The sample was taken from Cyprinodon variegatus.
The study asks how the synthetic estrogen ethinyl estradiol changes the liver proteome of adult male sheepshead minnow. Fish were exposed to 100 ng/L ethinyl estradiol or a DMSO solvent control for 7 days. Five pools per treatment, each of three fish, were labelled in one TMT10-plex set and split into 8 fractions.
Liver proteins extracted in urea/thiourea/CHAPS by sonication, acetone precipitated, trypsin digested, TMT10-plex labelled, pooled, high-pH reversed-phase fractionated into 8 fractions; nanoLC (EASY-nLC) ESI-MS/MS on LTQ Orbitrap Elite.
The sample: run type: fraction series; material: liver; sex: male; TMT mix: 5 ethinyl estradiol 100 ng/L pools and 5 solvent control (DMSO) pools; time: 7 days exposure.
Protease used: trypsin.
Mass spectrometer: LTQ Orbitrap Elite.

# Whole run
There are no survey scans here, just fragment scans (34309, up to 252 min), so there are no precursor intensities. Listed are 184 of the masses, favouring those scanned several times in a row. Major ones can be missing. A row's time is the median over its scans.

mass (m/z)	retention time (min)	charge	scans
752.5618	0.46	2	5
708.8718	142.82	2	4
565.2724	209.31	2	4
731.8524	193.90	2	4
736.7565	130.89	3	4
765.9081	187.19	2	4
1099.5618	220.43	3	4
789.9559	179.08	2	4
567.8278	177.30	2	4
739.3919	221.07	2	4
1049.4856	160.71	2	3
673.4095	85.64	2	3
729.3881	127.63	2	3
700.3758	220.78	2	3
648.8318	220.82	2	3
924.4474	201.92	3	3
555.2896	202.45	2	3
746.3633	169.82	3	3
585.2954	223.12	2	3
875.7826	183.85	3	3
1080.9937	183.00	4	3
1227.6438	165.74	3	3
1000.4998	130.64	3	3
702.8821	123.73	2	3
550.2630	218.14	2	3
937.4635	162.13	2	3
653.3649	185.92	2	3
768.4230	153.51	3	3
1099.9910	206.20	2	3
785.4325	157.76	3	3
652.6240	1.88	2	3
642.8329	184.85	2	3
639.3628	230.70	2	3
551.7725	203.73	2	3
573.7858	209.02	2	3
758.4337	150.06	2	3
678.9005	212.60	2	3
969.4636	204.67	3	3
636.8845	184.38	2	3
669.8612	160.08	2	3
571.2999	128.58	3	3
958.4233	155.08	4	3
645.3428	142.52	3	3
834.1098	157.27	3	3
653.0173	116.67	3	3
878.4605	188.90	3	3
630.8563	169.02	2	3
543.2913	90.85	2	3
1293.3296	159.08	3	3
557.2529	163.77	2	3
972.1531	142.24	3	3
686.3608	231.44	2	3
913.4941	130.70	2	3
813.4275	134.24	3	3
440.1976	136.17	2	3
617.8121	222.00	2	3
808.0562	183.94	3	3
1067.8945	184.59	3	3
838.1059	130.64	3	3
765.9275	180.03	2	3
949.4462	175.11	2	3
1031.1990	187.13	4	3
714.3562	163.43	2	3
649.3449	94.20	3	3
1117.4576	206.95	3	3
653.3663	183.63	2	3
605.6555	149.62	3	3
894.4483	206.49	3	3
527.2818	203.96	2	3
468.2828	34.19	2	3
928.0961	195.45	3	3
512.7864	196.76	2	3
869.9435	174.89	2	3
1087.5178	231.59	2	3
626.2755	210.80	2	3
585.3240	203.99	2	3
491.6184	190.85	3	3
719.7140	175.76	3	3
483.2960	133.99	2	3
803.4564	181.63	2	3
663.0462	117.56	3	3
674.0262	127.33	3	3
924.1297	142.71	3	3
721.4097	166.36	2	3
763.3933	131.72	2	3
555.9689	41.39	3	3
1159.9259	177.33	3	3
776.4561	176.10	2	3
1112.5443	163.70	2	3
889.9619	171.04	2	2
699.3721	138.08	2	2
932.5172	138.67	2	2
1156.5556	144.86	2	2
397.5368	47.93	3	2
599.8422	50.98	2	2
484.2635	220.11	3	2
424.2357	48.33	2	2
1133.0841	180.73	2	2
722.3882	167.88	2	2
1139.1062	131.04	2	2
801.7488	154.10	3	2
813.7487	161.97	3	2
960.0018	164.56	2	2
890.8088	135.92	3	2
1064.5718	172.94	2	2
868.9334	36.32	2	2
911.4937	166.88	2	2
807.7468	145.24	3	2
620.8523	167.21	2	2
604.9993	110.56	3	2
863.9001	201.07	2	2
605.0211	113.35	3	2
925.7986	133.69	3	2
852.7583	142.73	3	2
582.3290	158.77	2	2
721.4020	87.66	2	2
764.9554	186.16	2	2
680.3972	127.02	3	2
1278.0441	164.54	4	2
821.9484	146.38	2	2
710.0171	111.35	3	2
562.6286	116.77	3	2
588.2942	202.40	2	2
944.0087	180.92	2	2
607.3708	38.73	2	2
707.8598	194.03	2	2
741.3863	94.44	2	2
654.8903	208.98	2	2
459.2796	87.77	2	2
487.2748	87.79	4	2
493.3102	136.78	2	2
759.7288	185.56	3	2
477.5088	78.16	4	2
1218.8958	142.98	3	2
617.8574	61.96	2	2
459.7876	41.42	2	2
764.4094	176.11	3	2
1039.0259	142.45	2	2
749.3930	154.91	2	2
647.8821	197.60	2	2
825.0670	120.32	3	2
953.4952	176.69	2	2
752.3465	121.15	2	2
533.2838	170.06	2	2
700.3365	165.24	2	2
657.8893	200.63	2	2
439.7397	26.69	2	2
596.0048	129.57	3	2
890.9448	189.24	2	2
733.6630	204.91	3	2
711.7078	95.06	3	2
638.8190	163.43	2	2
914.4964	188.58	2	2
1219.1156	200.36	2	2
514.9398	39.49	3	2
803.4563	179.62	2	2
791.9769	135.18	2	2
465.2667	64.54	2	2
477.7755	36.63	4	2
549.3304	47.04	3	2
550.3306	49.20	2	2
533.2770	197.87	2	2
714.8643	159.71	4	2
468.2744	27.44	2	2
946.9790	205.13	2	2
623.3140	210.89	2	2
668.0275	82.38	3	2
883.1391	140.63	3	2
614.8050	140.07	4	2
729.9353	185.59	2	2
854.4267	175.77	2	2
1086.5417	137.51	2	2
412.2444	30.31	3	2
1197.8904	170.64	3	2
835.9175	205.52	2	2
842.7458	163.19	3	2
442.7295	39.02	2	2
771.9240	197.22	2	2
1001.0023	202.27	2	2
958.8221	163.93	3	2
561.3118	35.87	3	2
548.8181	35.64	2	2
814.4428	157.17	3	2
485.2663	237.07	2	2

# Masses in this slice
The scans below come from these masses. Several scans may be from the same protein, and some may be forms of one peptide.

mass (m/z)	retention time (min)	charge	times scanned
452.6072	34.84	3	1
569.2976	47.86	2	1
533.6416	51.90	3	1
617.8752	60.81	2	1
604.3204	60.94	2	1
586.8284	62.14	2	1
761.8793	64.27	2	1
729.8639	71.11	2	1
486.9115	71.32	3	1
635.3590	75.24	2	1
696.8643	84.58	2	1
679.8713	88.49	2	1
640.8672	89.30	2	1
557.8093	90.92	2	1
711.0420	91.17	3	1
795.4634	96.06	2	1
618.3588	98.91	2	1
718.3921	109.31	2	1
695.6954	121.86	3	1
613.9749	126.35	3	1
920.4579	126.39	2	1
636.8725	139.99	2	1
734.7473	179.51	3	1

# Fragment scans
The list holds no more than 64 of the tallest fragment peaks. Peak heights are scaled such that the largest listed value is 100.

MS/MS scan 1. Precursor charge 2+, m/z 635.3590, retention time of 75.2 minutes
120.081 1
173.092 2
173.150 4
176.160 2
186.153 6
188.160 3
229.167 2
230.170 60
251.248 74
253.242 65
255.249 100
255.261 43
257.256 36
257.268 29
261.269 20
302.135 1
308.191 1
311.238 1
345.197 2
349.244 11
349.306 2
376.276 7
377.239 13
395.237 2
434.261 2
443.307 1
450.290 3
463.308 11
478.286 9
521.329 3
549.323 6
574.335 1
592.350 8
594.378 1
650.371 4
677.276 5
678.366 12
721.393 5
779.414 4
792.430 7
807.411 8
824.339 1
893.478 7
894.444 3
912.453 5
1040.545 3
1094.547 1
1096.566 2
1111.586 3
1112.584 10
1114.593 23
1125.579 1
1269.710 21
ID: (+229.16)-FTAEESK(+229.16)
Confidence: high
Source protein: Heme binding protein 2 (A0A3Q2G4X8)
Assignments: {"imm(F)": 120.081, "intact tag": 230.170, "a1": 349.244, "y1": 376.276, "b1": 377.239, "a2": 450.290, "y2": 463.308, "b2": 478.286, "a3": 521.329, "b3": 549.323, "y3-H2O": 574.335, "y3": 592.350, "a4": 650.371, "b4": 678.366, "y4": 721.393, "a5": 779.414, "y5": 792.430, "b5": 807.411, "y6": 893.478, "b6": 894.444, "precursor": 1269.710}

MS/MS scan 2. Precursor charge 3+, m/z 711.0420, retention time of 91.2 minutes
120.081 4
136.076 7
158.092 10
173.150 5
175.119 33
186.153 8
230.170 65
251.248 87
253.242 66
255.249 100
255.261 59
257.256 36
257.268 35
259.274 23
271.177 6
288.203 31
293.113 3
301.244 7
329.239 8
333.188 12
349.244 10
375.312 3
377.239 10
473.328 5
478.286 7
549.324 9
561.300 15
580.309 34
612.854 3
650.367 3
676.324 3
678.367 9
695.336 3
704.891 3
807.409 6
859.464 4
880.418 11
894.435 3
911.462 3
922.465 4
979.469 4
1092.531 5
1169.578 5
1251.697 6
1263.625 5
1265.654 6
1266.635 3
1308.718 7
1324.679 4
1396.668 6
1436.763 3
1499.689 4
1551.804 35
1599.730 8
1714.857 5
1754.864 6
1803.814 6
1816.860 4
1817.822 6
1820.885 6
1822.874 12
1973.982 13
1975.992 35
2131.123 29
Relative to scan 1, this peptide measures about 861.40 Da heavier. The peaks in common include that scan's b1, b2, b3, b4, b5 and b6. Moved by the same mass: scan 1's y6 to 1754.864 (y13 here).
ID: (+229.16)-FTAEESK(+229.16)GQDYEIR
Confidence: high
Source protein: Heme binding protein 2 (A0A3Q2G4X8)
Assignments: {"imm(F)": 120.081, "imm(Y)": 136.076, "y1-NH3": 158.092, "y1": 175.119, "intact tag": 230.170, "y2-NH3": 271.177, "y2": 288.203, "a1": 349.244, "b1": 377.239, "b2": 478.286, "b3": 549.324, "y4": 580.309, "a4": 650.367, "b4": 678.367, "y5": 695.336, "b5": 807.409, "y7": 880.418, "b6": 894.435, "b12^2": 922.465, "b7": 1251.697, "b8": 1308.718, "b10": 1551.804, "b11": 1714.857, "y13": 1754.864}

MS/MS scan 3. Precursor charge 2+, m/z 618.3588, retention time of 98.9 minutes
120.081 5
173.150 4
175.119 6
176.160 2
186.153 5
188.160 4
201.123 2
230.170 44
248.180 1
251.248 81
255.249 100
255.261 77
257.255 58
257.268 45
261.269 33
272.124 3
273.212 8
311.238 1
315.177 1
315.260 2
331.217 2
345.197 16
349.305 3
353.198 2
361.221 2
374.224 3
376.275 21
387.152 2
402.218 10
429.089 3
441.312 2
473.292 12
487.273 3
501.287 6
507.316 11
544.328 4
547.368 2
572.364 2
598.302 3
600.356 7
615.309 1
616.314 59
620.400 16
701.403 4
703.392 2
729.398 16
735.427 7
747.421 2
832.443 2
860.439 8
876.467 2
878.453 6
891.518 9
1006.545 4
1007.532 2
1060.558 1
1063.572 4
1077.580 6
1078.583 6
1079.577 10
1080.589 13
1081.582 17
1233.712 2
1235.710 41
ID: (+229.16)-DGVDLMK(+229.16)
Confidence: high
Source protein: Biphenyl hydrolase like (BPHL, A0A3Q2G0Q8)
Assignments: {"intact tag": 230.170, "internal GVD": 272.124, "b1": 345.197, "a2": 374.224, "y1": 376.275, "b2": 402.218, "a3": 473.292, "b3": 501.287, "y2": 507.316, "b4-H2O": 598.302, "b4": 616.314, "y3": 620.400, "a5": 701.403, "b5": 729.398, "y4": 735.427, "a6": 832.443, "b6": 860.439, "y6": 891.518, "precursor": 1235.710}

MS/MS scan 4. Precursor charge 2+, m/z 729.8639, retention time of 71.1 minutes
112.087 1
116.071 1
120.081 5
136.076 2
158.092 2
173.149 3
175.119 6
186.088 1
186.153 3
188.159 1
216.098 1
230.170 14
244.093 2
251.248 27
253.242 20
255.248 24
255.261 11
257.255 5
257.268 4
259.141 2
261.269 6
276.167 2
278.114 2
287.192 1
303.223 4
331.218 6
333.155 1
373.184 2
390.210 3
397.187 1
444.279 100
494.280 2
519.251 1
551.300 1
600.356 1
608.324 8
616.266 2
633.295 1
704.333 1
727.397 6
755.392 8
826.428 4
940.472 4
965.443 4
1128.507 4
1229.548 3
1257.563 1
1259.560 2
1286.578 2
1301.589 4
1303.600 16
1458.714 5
ID: (+229.16)-TYGGFANENTR
Confidence: high
Source protein: Heme binding protein 2 (A0A3Q2G4X8)
Assignments: {"imm(R-NH3)": 112.087, "imm(F)": 120.081, "imm(Y)": 136.076, "y1-NH3": 158.092, "y1": 175.119, "intact tag": 230.170, "y2-NH3": 259.141, "y2": 276.167, "internal YGG": 278.114, "a1": 303.223, "b1": 331.218, "internal FAN": 333.155, "y3-NH3": 373.184, "y3": 390.210, "b2": 494.280, "y4": 519.251, "b3": 551.300, "b4": 608.324, "y5-NH3": 616.266, "y5": 633.295, "y6": 704.333, "a5": 727.397, "b5": 755.392, "b6": 826.428, "b7": 940.472, "y9": 965.443, "y10": 1128.507, "precursor": 1458.714}

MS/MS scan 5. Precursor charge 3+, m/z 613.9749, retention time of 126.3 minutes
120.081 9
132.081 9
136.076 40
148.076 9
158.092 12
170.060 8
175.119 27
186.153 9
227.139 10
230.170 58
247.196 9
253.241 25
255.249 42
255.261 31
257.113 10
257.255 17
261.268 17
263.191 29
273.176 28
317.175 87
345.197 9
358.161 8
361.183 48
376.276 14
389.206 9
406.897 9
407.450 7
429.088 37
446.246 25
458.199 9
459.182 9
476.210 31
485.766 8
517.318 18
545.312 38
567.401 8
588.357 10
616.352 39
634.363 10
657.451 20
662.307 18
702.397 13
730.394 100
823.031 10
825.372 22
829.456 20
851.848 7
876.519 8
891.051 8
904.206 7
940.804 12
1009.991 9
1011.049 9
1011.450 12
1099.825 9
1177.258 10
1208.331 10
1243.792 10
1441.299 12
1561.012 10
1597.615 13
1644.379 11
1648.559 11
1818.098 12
ID: (+229.16)-DTVANVWYSVN(+0.98)GER
Confidence: high
Source protein: Eukaryotic translation initiation factor 3 subunit I (EIF3I, A0A3Q2D960)
Assignments: {"imm(Y)": 136.076, "y1-NH3": 158.092, "y1": 175.119, "intact tag": 230.170, "b1": 345.197, "y3": 361.183, "b2": 446.246, "y4-H2O": 458.199, "y4-NH3": 459.182, "y4": 476.210, "a3": 517.318, "b3": 545.312, "a4": 588.357, "b4": 616.352, "y6": 662.307, "a5": 702.397, "b5": 730.394, "y7": 825.372, "b6": 829.456, "y8": 1011.450}

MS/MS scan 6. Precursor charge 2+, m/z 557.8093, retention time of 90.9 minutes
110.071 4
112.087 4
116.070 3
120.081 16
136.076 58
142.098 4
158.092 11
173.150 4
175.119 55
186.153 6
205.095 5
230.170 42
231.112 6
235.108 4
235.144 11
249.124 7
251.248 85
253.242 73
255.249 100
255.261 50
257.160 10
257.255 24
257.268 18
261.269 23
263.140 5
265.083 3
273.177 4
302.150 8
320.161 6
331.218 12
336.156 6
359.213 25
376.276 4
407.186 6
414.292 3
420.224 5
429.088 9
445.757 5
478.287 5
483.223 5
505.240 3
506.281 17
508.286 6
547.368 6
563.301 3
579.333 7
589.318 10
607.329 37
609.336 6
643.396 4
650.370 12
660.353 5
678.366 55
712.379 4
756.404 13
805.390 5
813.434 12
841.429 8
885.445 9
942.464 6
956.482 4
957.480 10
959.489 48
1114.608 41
ID: (+229.16)-EFTAYVR
Confidence: high
Source protein: Heme binding protein 2 (A0A3Q2G4X8)
Assignments: {"imm(R-NH3)": 112.087, "imm(F)": 120.081, "imm(Y)": 136.076, "y1-NH3": 158.092, "y1": 175.119, "intact tag": 230.170, "y2-NH3": 257.160, "internal FTA-H2O": 302.150, "internal FTA": 320.161, "a1": 331.218, "internal TAY": 336.156, "b1": 359.213, "y3-NH3": 420.224, "a2": 478.287, "internal FTAY": 483.223, "b2": 506.281, "y4": 508.286, "a3": 579.333, "b3-H2O": 589.318, "b3": 607.329, "y5": 609.336, "a4": 650.370, "b4-H2O": 660.353, "b4": 678.366, "y6": 756.404, "a5": 813.434, "b5": 841.429, "precursor": 1114.608}

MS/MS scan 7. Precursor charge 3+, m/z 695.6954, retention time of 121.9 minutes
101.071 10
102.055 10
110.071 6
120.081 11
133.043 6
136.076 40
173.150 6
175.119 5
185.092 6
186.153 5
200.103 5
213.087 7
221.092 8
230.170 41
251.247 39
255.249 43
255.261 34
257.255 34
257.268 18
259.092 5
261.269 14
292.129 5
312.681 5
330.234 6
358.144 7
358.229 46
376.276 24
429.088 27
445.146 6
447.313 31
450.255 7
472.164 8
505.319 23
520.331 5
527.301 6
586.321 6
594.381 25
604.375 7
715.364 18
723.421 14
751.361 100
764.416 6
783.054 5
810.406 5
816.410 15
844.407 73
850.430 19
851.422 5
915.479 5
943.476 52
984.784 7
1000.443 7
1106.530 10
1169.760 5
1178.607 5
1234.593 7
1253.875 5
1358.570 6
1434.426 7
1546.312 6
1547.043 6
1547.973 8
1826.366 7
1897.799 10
ID: (+229.16)-QPMEEVYGAQEFAK(+229.16)
Confidence: high
Source protein: Biphenyl hydrolase like (BPHL, A0A3Q2G0Q8)
Assignments: {"imm(Q)": 101.071, "imm(E)": 102.055, "imm(F)": 120.081, "imm(Y)": 136.076, "intact tag": 230.170, "internal YGA": 292.129, "a1": 330.234, "internal PME": 358.144, "b1": 358.229, "y1": 376.276, "y2": 447.313, "b3": 586.321, "y3": 594.381, "b4": 715.364, "y4": 723.421, "a5": 816.410, "b5": 844.407, "a6": 915.479, "b6": 943.476, "b7": 1106.530, "b9": 1234.593}

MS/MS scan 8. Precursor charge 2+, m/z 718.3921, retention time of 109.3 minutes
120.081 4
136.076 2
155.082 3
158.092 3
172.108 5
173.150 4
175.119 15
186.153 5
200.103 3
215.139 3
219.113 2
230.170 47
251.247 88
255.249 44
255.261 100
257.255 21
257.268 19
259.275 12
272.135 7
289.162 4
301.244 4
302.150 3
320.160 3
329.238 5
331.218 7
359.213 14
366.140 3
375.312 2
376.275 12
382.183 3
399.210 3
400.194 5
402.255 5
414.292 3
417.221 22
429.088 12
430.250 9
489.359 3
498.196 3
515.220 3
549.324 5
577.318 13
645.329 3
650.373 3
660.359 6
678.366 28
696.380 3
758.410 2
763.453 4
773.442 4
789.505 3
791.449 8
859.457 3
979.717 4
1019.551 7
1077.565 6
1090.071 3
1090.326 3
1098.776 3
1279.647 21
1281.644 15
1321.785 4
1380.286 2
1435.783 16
ID: (+229.16)-EAFTIIDQNR
Confidence: high
Source protein: Myosin light chain 11 (A0A3Q2FSX3)
Assignments: {"imm(F)": 120.081, "y1-NH3": 158.092, "y1": 175.119, "intact tag": 230.170, "y2-NH3": 272.135, "y2": 289.162, "internal AFT-H2O": 302.150, "internal AFT": 320.160, "a1": 331.218, "b1": 359.213, "y3-H2O": 399.210, "y3-NH3": 400.194, "a2": 402.255, "y3": 417.221, "b2": 430.250, "y4-NH3": 515.220, "a3": 549.324, "b3": 577.318, "y5": 645.329, "a4": 650.373, "b4-H2O": 660.359, "b4": 678.366, "y6": 758.410, "a5": 763.453, "b5-H2O": 773.442, "b5": 791.449, "y7": 859.457, "b7": 1019.551, "y9": 1077.565}

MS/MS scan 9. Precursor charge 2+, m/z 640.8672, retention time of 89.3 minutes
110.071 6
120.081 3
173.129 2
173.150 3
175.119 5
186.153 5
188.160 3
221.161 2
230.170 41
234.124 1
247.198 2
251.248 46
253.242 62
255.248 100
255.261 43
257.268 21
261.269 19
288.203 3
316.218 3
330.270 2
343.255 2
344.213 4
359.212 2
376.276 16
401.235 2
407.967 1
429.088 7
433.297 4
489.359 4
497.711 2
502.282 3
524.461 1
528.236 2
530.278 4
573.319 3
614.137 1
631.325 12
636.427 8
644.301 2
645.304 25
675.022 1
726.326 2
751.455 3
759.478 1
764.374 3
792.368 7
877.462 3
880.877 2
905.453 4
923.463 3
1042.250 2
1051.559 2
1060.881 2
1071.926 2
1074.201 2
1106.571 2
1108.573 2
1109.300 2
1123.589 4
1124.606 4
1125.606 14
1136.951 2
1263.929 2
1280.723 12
ID: (+229.16)-NGEDFIK(+229.16)
Confidence: high
Source protein: Diphosphomevalonate decarboxylase (A0A3Q2DE61)
Assignments: {"imm(F)": 120.081, "intact tag": 230.170, "a1": 316.218, "b1": 344.213, "y1": 376.276, "b2": 401.235, "y2": 489.359, "a3": 502.282, "b3": 530.278, "y3": 636.427, "b4": 645.304, "y4": 751.455, "a5": 764.374, "b5": 792.368, "a6": 877.462, "b6": 905.453, "precursor": 1280.723}

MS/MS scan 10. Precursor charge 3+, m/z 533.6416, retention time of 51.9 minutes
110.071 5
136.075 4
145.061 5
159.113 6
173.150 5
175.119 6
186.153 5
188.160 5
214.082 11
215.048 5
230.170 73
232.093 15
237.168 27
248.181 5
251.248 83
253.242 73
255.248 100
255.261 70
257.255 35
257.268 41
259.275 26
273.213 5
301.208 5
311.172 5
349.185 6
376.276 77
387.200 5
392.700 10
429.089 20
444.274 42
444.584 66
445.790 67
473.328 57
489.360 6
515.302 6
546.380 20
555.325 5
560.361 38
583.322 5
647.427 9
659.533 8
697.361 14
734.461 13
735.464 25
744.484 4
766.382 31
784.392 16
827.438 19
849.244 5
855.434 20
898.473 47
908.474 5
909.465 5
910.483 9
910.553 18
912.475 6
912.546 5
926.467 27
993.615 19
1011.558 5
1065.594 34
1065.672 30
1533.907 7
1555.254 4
ID: TERPVNSAAISPK(+229.16)
Confidence: high
Source protein: Eukaryotic translation initiation factor 3 subunit I (EIF3I, A0A3Q2D960)
Assignments: {"intact tag": 230.170, "y2^2": 237.168, "internal PVN": 311.172, "b6^2": 349.185, "y1": 376.276, "b3": 387.200, "b7^2": 392.700, "y2": 473.328, "a5": 555.325, "y3": 560.361, "b5": 583.322, "b6": 697.361, "y5": 744.484, "b7-H2O": 766.382, "b7": 784.392, "a8": 827.438, "b8": 855.434, "a9": 898.473, "b9": 926.467}

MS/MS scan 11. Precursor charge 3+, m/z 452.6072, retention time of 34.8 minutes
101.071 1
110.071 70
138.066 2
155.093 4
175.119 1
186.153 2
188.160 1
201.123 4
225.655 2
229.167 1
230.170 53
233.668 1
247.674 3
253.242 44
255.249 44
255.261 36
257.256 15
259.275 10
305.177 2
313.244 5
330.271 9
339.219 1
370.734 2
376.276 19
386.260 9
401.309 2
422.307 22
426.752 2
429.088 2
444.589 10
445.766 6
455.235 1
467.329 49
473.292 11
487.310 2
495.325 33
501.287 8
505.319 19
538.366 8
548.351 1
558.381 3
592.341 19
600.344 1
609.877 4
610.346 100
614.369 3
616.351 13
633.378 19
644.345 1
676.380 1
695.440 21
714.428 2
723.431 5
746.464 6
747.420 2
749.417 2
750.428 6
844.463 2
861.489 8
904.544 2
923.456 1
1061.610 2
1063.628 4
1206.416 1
ID: HK(+229.16)DIQEK(+229.16)
Confidence: high
Source protein: Cytochrome P450 2F5-like (A0A3Q2FQF3)
Assignments: {"imm(Q)": 101.071, "imm(H)": 110.071, "intact tag": 230.170, "y1": 376.276, "a2": 467.329, "internal K(+229.16)D": 473.292, "y2-H2O": 487.310, "b2": 495.325, "y2": 505.319, "b3-H2O": 592.341, "y6^2": 609.877, "b3": 610.346, "y3-NH3": 616.351, "y3": 633.378, "a4": 695.440, "b4": 723.431, "y4": 746.464, "y5-NH3": 844.463, "y5": 861.489}

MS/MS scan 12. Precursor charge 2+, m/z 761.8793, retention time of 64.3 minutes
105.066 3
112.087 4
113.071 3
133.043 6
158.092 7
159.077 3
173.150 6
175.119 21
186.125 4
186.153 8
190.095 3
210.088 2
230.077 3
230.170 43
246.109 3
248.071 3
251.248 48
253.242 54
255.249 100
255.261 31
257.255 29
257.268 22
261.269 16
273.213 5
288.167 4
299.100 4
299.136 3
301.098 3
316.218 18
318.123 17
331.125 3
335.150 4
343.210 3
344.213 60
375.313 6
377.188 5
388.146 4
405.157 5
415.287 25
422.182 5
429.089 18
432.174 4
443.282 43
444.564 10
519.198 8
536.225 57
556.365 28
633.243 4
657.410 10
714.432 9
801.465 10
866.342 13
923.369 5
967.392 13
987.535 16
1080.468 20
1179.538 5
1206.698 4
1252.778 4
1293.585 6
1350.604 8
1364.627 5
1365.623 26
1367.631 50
ID: (+229.16)-NVLTGSADNSC(+57.02)R
Confidence: high
Source protein: Eukaryotic translation initiation factor 3 subunit I (EIF3I, A0A3Q2D960)
Assignments: {"imm(R-NH3)": 112.087, "imm(C(cam))": 133.043, "y1-NH3": 158.092, "internal TG": 159.077, "y1": 175.119, "internal DN": 230.077, "intact tag": 230.170, "internal TGS": 246.109, "internal SC(+57.02)": 248.071, "a1": 316.218, "y2-NH3": 318.123, "internal GSAD": 331.125, "y2": 335.150, "b1": 344.213, "internal SADN": 388.146, "a2": 415.287, "y3": 422.182, "b2": 443.282, "y4-NH3": 519.198, "y4": 536.225, "b3": 556.365, "y5-H2O": 633.243, "b4": 657.410, "b5": 714.432, "b6": 801.465, "y8": 866.342, "y9": 967.392, "b8": 987.535, "y10": 1080.468, "y11": 1179.538}

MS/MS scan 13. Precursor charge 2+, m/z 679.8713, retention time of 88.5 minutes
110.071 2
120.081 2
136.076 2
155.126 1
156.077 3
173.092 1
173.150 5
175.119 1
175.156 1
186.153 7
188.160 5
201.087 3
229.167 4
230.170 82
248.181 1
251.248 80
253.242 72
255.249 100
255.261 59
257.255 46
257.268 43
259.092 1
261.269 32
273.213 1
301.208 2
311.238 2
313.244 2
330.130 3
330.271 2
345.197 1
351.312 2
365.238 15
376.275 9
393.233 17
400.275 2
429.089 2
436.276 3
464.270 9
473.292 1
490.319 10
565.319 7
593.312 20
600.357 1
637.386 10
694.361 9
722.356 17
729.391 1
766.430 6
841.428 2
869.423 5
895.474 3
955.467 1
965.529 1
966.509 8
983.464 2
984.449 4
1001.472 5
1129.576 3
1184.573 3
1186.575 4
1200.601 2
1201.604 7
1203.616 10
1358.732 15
ID: (+229.16)-YAEEFNK(+229.16)
Confidence: high
Source protein: Biphenyl hydrolase like (BPHL, A0A3Q2G0Q8)
Assignments: {"imm(F)": 120.081, "imm(Y)": 136.076, "intact tag": 230.170, "a1": 365.238, "y1": 376.275, "b1": 393.233, "a2": 436.276, "b2": 464.270, "y2-NH3": 473.292, "y2": 490.319, "a3": 565.319, "b3": 593.312, "y3": 637.386, "a4": 694.361, "b4": 722.356, "y4": 766.430, "a5": 841.428, "b5": 869.423, "y5": 895.474, "a6": 955.467, "y6": 966.509, "b6": 983.464, "precursor": 1358.732}

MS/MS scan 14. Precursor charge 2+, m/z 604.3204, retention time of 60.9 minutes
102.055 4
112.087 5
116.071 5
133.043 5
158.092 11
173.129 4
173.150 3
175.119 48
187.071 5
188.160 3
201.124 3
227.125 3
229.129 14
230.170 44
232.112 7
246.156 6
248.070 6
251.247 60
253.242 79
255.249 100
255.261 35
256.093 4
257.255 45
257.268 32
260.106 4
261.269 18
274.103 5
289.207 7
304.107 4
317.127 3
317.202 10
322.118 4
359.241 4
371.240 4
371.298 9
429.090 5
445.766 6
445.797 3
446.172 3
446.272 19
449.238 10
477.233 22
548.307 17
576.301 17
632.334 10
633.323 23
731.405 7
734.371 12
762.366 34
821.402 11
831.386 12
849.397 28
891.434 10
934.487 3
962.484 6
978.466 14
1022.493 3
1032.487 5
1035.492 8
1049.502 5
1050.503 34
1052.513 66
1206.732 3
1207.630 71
ID: (+229.16)-SC(+57.02)VGESLAR
Confidence: high
Source protein: Cytochrome P450 2F5-like (A0A3Q2FQF3)
Assignments: {"imm(E)": 102.055, "imm(R-NH3)": 112.087, "imm(C(cam))": 133.043, "y1-NH3": 158.092, "y1": 175.119, "y2-NH3": 229.129, "intact tag": 230.170, "y2": 246.156, "internal GES-H2O": 256.093, "internal GES": 274.103, "a1": 289.207, "internal C(+57.02)VG": 317.127, "b1": 317.202, "y3": 359.241, "internal C(+57.02)VGE": 446.172, "y4": 446.272, "a2": 449.238, "b2": 477.233, "a3": 548.307, "b3": 576.301, "y6": 632.334, "b4": 633.323, "y7": 731.405, "a5": 734.371, "b5": 762.366, "a6": 821.402, "b6-H2O": 831.386, "b6": 849.397, "y8": 891.434, "a7": 934.487, "b7": 962.484, "precursor": 1207.630}

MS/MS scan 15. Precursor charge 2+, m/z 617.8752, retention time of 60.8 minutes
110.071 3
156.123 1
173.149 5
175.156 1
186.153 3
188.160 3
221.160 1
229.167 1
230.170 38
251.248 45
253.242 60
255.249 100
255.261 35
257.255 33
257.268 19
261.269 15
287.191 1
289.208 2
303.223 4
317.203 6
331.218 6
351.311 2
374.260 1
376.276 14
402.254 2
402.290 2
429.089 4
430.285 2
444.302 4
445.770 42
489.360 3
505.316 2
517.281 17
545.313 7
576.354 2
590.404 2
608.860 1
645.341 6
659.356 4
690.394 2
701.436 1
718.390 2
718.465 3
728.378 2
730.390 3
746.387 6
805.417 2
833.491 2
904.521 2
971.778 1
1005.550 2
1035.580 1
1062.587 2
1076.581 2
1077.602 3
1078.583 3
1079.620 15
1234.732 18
ID: (+229.16)-TADQTIK(+229.16)
Confidence: fairly high
Source protein: Sepiapterin reductase (A0A3Q2CKN0)
Assignments: {"intact tag": 230.170, "a1": 303.223, "b1": 331.218, "a2": 374.260, "y1": 376.276, "b2": 402.254, "y2": 489.360, "b3": 517.281, "y3": 590.404, "b4": 645.341, "y4-NH3": 701.436, "a5": 718.390, "y4": 718.465, "b5-H2O": 728.378, "b5": 746.387, "y5": 833.491, "y6": 904.521, "precursor": 1234.732}

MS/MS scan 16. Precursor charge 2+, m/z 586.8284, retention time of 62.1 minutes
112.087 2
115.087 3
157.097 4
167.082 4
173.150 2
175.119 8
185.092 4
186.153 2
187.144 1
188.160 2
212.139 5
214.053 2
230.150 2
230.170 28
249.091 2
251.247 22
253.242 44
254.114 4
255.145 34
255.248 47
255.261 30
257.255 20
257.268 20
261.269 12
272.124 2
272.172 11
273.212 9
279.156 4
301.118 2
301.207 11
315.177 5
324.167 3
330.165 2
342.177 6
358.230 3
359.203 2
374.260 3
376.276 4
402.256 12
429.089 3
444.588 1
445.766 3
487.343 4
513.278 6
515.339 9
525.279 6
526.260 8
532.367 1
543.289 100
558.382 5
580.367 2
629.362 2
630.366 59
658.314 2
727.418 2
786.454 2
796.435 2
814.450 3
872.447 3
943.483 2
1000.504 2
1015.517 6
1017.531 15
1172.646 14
ID: (+229.16)-ATLDPSSPR
Confidence: high
Source protein: Cytochrome P450 2F5-like (A0A3Q2FQF3)
Assignments: {"imm(R-NH3)": 112.087, "internal PS-CO": 157.097, "internal PS-H2O": 167.082, "y1": 175.119, "internal PS": 185.092, "intact tag": 230.170, "internal PSS-H2O": 254.114, "y2-NH3": 255.145, "internal PSS": 272.124, "y2": 272.172, "a1": 273.212, "b1": 301.207, "internal TLD": 330.165, "y3-NH3": 342.177, "y3": 359.203, "a2": 374.260, "b2": 402.256, "a3": 487.343, "b3": 515.339, "y5-H2O": 525.279, "y5-NH3": 526.260, "y5": 543.289, "b4": 630.366, "y6": 658.314, "b5": 727.418, "a6": 786.454, "b6-H2O": 796.435, "b6": 814.450, "y8": 872.447, "precursor": 1172.646}

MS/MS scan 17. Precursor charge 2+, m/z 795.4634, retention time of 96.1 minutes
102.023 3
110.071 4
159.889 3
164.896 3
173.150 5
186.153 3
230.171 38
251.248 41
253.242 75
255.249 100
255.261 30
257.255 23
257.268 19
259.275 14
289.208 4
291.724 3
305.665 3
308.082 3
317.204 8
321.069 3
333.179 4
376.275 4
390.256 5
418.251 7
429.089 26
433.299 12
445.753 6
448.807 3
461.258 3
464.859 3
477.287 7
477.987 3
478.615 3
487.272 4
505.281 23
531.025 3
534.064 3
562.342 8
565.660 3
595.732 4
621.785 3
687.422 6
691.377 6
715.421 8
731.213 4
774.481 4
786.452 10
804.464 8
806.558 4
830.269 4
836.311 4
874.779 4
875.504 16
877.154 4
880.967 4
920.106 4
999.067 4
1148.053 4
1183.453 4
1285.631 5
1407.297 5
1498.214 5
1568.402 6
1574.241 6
ID: (+229.16)-STSPIALEEGK(+229.16)
Confidence: high
Source protein: Sushi domain-containing protein (A0A3Q2FMZ8)
Assignments: {"intact tag": 230.171, "a1": 289.208, "b1": 317.204, "y1": 376.275, "a2": 390.256, "b2": 418.251, "y2": 433.299, "a3": 477.287, "b3-H2O": 487.272, "b3": 505.281, "y3": 562.342, "a5": 687.422, "y4": 691.377, "b5": 715.421, "b6": 786.452, "y5": 804.464, "y6": 875.504}

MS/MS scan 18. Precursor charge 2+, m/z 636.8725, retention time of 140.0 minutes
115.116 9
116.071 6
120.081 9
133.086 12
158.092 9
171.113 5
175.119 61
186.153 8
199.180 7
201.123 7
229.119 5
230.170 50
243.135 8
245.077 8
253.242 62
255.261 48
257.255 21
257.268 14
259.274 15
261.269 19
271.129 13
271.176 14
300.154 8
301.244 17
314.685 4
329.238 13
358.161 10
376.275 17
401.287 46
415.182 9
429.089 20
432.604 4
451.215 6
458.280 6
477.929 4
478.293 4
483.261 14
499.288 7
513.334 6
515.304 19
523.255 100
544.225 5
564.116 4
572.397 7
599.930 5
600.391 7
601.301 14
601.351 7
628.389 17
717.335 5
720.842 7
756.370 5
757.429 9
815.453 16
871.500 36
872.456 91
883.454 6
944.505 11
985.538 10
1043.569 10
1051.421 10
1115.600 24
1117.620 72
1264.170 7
ID: (+229.16)-VEGLEDILR
Confidence: high
Source protein: Sepiapterin reductase (A0A3Q2CKN0)
Assignments: {"y1-NH3": 158.092, "y1": 175.119, "intact tag": 230.170, "y2-NH3": 271.176, "internal EGL": 300.154, "a1": 301.244, "b1": 329.238, "internal LED": 358.161, "y3": 401.287, "internal GLED": 415.182, "b2": 458.280, "y4-NH3": 499.288, "b3": 515.304, "a4": 600.391, "b4": 628.389, "b5": 757.429, "b6": 872.456, "y8": 944.505, "b7": 985.538}

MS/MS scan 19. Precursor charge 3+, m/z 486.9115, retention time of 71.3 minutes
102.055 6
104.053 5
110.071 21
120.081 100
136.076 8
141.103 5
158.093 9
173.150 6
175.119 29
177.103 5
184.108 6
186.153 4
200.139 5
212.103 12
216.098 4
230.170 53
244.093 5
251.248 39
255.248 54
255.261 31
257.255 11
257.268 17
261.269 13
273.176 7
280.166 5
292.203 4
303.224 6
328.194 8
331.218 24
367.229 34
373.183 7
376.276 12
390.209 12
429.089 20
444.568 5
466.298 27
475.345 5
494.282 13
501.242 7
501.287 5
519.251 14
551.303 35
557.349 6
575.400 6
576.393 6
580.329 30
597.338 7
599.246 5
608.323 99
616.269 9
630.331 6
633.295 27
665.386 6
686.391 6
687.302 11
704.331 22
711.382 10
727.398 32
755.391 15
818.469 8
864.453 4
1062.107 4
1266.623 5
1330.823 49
Same neutral mass as scan 4, at another charge and at about the same time. The peaks in common include that scan's b3, b4, b5, y1, y3, y4, y5 and y6.
ID: (+229.16)-TYGGFANENTR
Confidence: high
Source protein: Heme binding protein 2 (A0A3Q2G4X8)
Assignments: {"imm(E)": 102.055, "imm(F)": 120.081, "imm(Y)": 136.076, "y1-NH3": 158.093, "y1": 175.119, "internal NT": 216.098, "intact tag": 230.170, "internal NE": 244.093, "a1": 303.224, "b1": 331.218, "y3-NH3": 373.183, "y3": 390.209, "b2": 494.282, "y4-H2O": 501.242, "y4": 519.251, "b3": 551.303, "a4": 580.329, "b4": 608.323, "y5-NH3": 616.269, "y5": 633.295, "y6-NH3": 687.302, "y6": 704.331, "a5": 727.398, "b5": 755.391}

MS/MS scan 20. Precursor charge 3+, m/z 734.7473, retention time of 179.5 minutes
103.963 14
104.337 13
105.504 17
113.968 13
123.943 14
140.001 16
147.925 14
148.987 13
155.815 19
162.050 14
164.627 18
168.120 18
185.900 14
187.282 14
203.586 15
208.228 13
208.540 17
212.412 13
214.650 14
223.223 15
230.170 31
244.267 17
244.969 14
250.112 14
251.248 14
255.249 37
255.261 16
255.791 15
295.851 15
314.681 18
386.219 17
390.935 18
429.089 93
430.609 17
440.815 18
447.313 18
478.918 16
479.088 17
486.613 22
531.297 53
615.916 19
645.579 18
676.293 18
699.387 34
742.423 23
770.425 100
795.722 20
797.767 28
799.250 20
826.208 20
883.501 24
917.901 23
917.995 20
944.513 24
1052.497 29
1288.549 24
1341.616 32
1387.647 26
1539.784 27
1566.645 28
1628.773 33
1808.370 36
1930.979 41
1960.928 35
ID: (+229.16)-SDVPAALLSEATEELAK(+229.16)
Confidence: fairly high
Source protein: Macrophage migration inhibitory factor (A0A3Q2EGT6)
Assignments: {"intact tag": 230.170, "y2": 447.313, "b3": 531.297, "b5": 699.387, "b6": 770.425, "b7": 883.501}

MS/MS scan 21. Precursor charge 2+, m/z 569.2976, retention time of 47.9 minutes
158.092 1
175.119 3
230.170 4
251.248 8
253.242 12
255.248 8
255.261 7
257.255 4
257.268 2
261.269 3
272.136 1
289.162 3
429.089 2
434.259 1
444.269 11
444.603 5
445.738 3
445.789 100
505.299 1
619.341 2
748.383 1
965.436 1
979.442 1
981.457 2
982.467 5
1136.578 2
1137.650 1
Compared with scan 4, this peptide measures about 321.13 Da lighter. The peaks in common include scan 4's y1. Shifted by that mass: that scan's b5 to 434.259 (b2 here), b6 to 505.299 (b3 here), b7 to 619.341 (b4 here).
ID: (+229.16)-GFANENTR
Confidence: medium
Source protein: Heme binding protein 2 (A0A3Q2G4X8), if the peptide is right
Assignments: {"y1-NH3": 158.092, "y1": 175.119, "intact tag": 230.170, "b2": 434.259, "b3": 505.299, "b4": 619.341, "b5": 748.383}

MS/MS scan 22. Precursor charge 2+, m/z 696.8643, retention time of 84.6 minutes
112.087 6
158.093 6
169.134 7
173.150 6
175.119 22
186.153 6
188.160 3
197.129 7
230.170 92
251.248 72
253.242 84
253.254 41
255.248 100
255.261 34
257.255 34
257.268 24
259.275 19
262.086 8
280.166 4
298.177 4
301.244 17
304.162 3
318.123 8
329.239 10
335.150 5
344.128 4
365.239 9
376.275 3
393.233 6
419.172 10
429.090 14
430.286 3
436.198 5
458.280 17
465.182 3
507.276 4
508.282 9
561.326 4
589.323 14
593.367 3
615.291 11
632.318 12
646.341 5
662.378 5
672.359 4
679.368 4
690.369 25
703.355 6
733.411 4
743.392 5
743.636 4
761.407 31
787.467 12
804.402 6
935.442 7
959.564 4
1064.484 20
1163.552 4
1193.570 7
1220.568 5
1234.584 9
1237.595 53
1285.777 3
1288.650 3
ID: (+229.16)-VEMTAPVTC(+57.02)R
Confidence: high
Source protein: Heme binding protein 2 (A0A3Q2G4X8)
Assignments: {"imm(R-NH3)": 112.087, "y1-NH3": 158.093, "y1": 175.119, "intact tag": 230.170, "internal PVT-H2O": 280.166, "internal PVT": 298.177, "a1": 301.244, "y2-NH3": 318.123, "b1": 329.239, "y2": 335.150, "y3-NH3": 419.172, "a2": 430.286, "y3": 436.198, "b2": 458.280, "a3": 561.326, "b3": 589.323, "y5-NH3": 615.291, "y5": 632.318, "a4": 662.378, "b4-H2O": 672.359, "b4": 690.369, "y6": 703.355, "a5": 733.411, "b5-H2O": 743.392, "b5": 761.407, "y7": 804.402, "y8": 935.442, "y9": 1064.484}

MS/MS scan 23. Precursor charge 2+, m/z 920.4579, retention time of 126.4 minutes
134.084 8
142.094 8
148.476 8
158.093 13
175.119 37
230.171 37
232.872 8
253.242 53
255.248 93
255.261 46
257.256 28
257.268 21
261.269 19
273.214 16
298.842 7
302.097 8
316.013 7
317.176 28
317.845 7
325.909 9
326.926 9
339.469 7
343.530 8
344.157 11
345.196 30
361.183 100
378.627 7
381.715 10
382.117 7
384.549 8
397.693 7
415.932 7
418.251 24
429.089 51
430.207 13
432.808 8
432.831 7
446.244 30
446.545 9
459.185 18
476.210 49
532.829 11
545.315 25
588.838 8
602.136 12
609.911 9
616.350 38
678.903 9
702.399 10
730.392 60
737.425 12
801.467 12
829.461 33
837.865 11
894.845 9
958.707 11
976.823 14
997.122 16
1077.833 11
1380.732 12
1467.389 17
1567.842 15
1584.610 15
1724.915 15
The same neutral mass as scan 5, at another charge and at about the same time. Shared peaks include that scan's b2, b3, b4, b5, b6, y1, y3 and y4.
ID: (+229.16)-DTVANVWYSVN(+0.98)GER
Confidence: fairly high
Source protein: Eukaryotic translation initiation factor 3 subunit I (EIF3I, A0A3Q2D960)
Assignments: {"y1-NH3": 158.093, "y1": 175.119, "intact tag": 230.171, "internal N(+0.98)GE": 302.097, "y3-NH3": 344.157, "b1": 345.196, "y3": 361.183, "a2": 418.251, "b2": 446.244, "y4-NH3": 459.185, "y4": 476.210, "b3": 545.315, "b4": 616.350, "a5": 702.399, "b5": 730.392, "a6": 801.467, "b6": 829.461}

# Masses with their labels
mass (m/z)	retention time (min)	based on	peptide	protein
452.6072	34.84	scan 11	HK(+229.16)DIQEK(+229.16)	Cytochrome P450 2F5-like (A0A3Q2FQF3)
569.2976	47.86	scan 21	(+229.16)-GFANENTR (uncertain)	Heme binding protein 2 (A0A3Q2G4X8), if the peptide is right
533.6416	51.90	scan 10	TERPVNSAAISPK(+229.16)	EIF3I
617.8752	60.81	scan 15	(+229.16)-TADQTIK(+229.16)	Sepiapterin reductase (A0A3Q2CKN0)
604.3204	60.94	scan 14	(+229.16)-SC(+57.02)VGESLAR	Cytochrome P450 2F5-like (A0A3Q2FQF3)
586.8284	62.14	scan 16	(+229.16)-ATLDPSSPR	Cytochrome P450 2F5-like (A0A3Q2FQF3)
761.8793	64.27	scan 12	(+229.16)-NVLTGSADNSC(+57.02)R	EIF3I
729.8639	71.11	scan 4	(+229.16)-TYGGFANENTR	Heme binding protein 2 (A0A3Q2G4X8)
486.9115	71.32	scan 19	(+229.16)-TYGGFANENTR	Heme binding protein 2 (A0A3Q2G4X8)
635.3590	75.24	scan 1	(+229.16)-FTAEESK(+229.16)	Heme binding protein 2 (A0A3Q2G4X8)
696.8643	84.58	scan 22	(+229.16)-VEMTAPVTC(+57.02)R	Heme binding protein 2 (A0A3Q2G4X8)
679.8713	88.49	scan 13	(+229.16)-YAEEFNK(+229.16)	BPHL
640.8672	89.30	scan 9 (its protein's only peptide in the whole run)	(+229.16)-NGEDFIK(+229.16)	Diphosphomevalonate decarboxylase (A0A3Q2DE61) (rests on one peptide)
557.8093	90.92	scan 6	(+229.16)-EFTAYVR	Heme binding protein 2 (A0A3Q2G4X8)
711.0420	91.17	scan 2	(+229.16)-FTAEESK(+229.16)GQDYEIR	Heme binding protein 2 (A0A3Q2G4X8)
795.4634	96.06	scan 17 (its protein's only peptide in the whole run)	(+229.16)-STSPIALEEGK(+229.16)	Sushi domain-containing protein (A0A3Q2FMZ8) (rests on one peptide)
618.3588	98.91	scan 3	(+229.16)-DGVDLMK(+229.16)	BPHL
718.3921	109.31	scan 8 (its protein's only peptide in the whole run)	(+229.16)-EAFTIIDQNR	Myosin light chain 11 (A0A3Q2FSX3) (rests on one peptide)
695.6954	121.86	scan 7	(+229.16)-QPMEEVYGAQEFAK(+229.16)	BPHL
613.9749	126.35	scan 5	(+229.16)-DTVANVWYSVN(+0.98)GER	EIF3I
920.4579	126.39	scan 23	(+229.16)-DTVANVWYSVN(+0.98)GER	EIF3I
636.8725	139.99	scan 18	(+229.16)-VEGLEDILR	Sepiapterin reductase (A0A3Q2CKN0)
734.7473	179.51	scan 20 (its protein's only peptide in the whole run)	(+229.16)-SDVPAALLSEATEELAK(+229.16)	Macrophage migration inhibitory factor (A0A3Q2EGT6) (rests on one peptide)

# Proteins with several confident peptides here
- Scans 1, 2, 4, 6, 19 and 22: 5 peptides of Heme binding protein 2 (A0A3Q2G4X8). These scans cover residues 19-32, 74-83 and 125-142 of its 191 residues. Scan 21 may belong here too.
- Scans 3, 7 and 13: 3 peptides of Biphenyl hydrolase like (BPHL, A0A3Q2G0Q8). These scans cover residues 112-118, 183-196 and 270-276 of its 284 residues.
- Scans 5, 10, 12 and 23: 3 peptides of Eukaryotic translation initiation factor 3 subunit I (EIF3I, A0A3Q2D960). These scans cover residues 31-44, 66-77 and 228-240 of its 325 residues.
- Scans 11, 14 and 16: 3 peptides of Cytochrome P450 2F5-like (A0A3Q2FQF3). These scans cover residues 253-261, 316-322 and 434-442 of its 490 residues.
- Scans 15 and 18: 2 peptides of Sepiapterin reductase (A0A3Q2CKN0). These scans cover residues 78-86 and 217-223 of its 265 residues.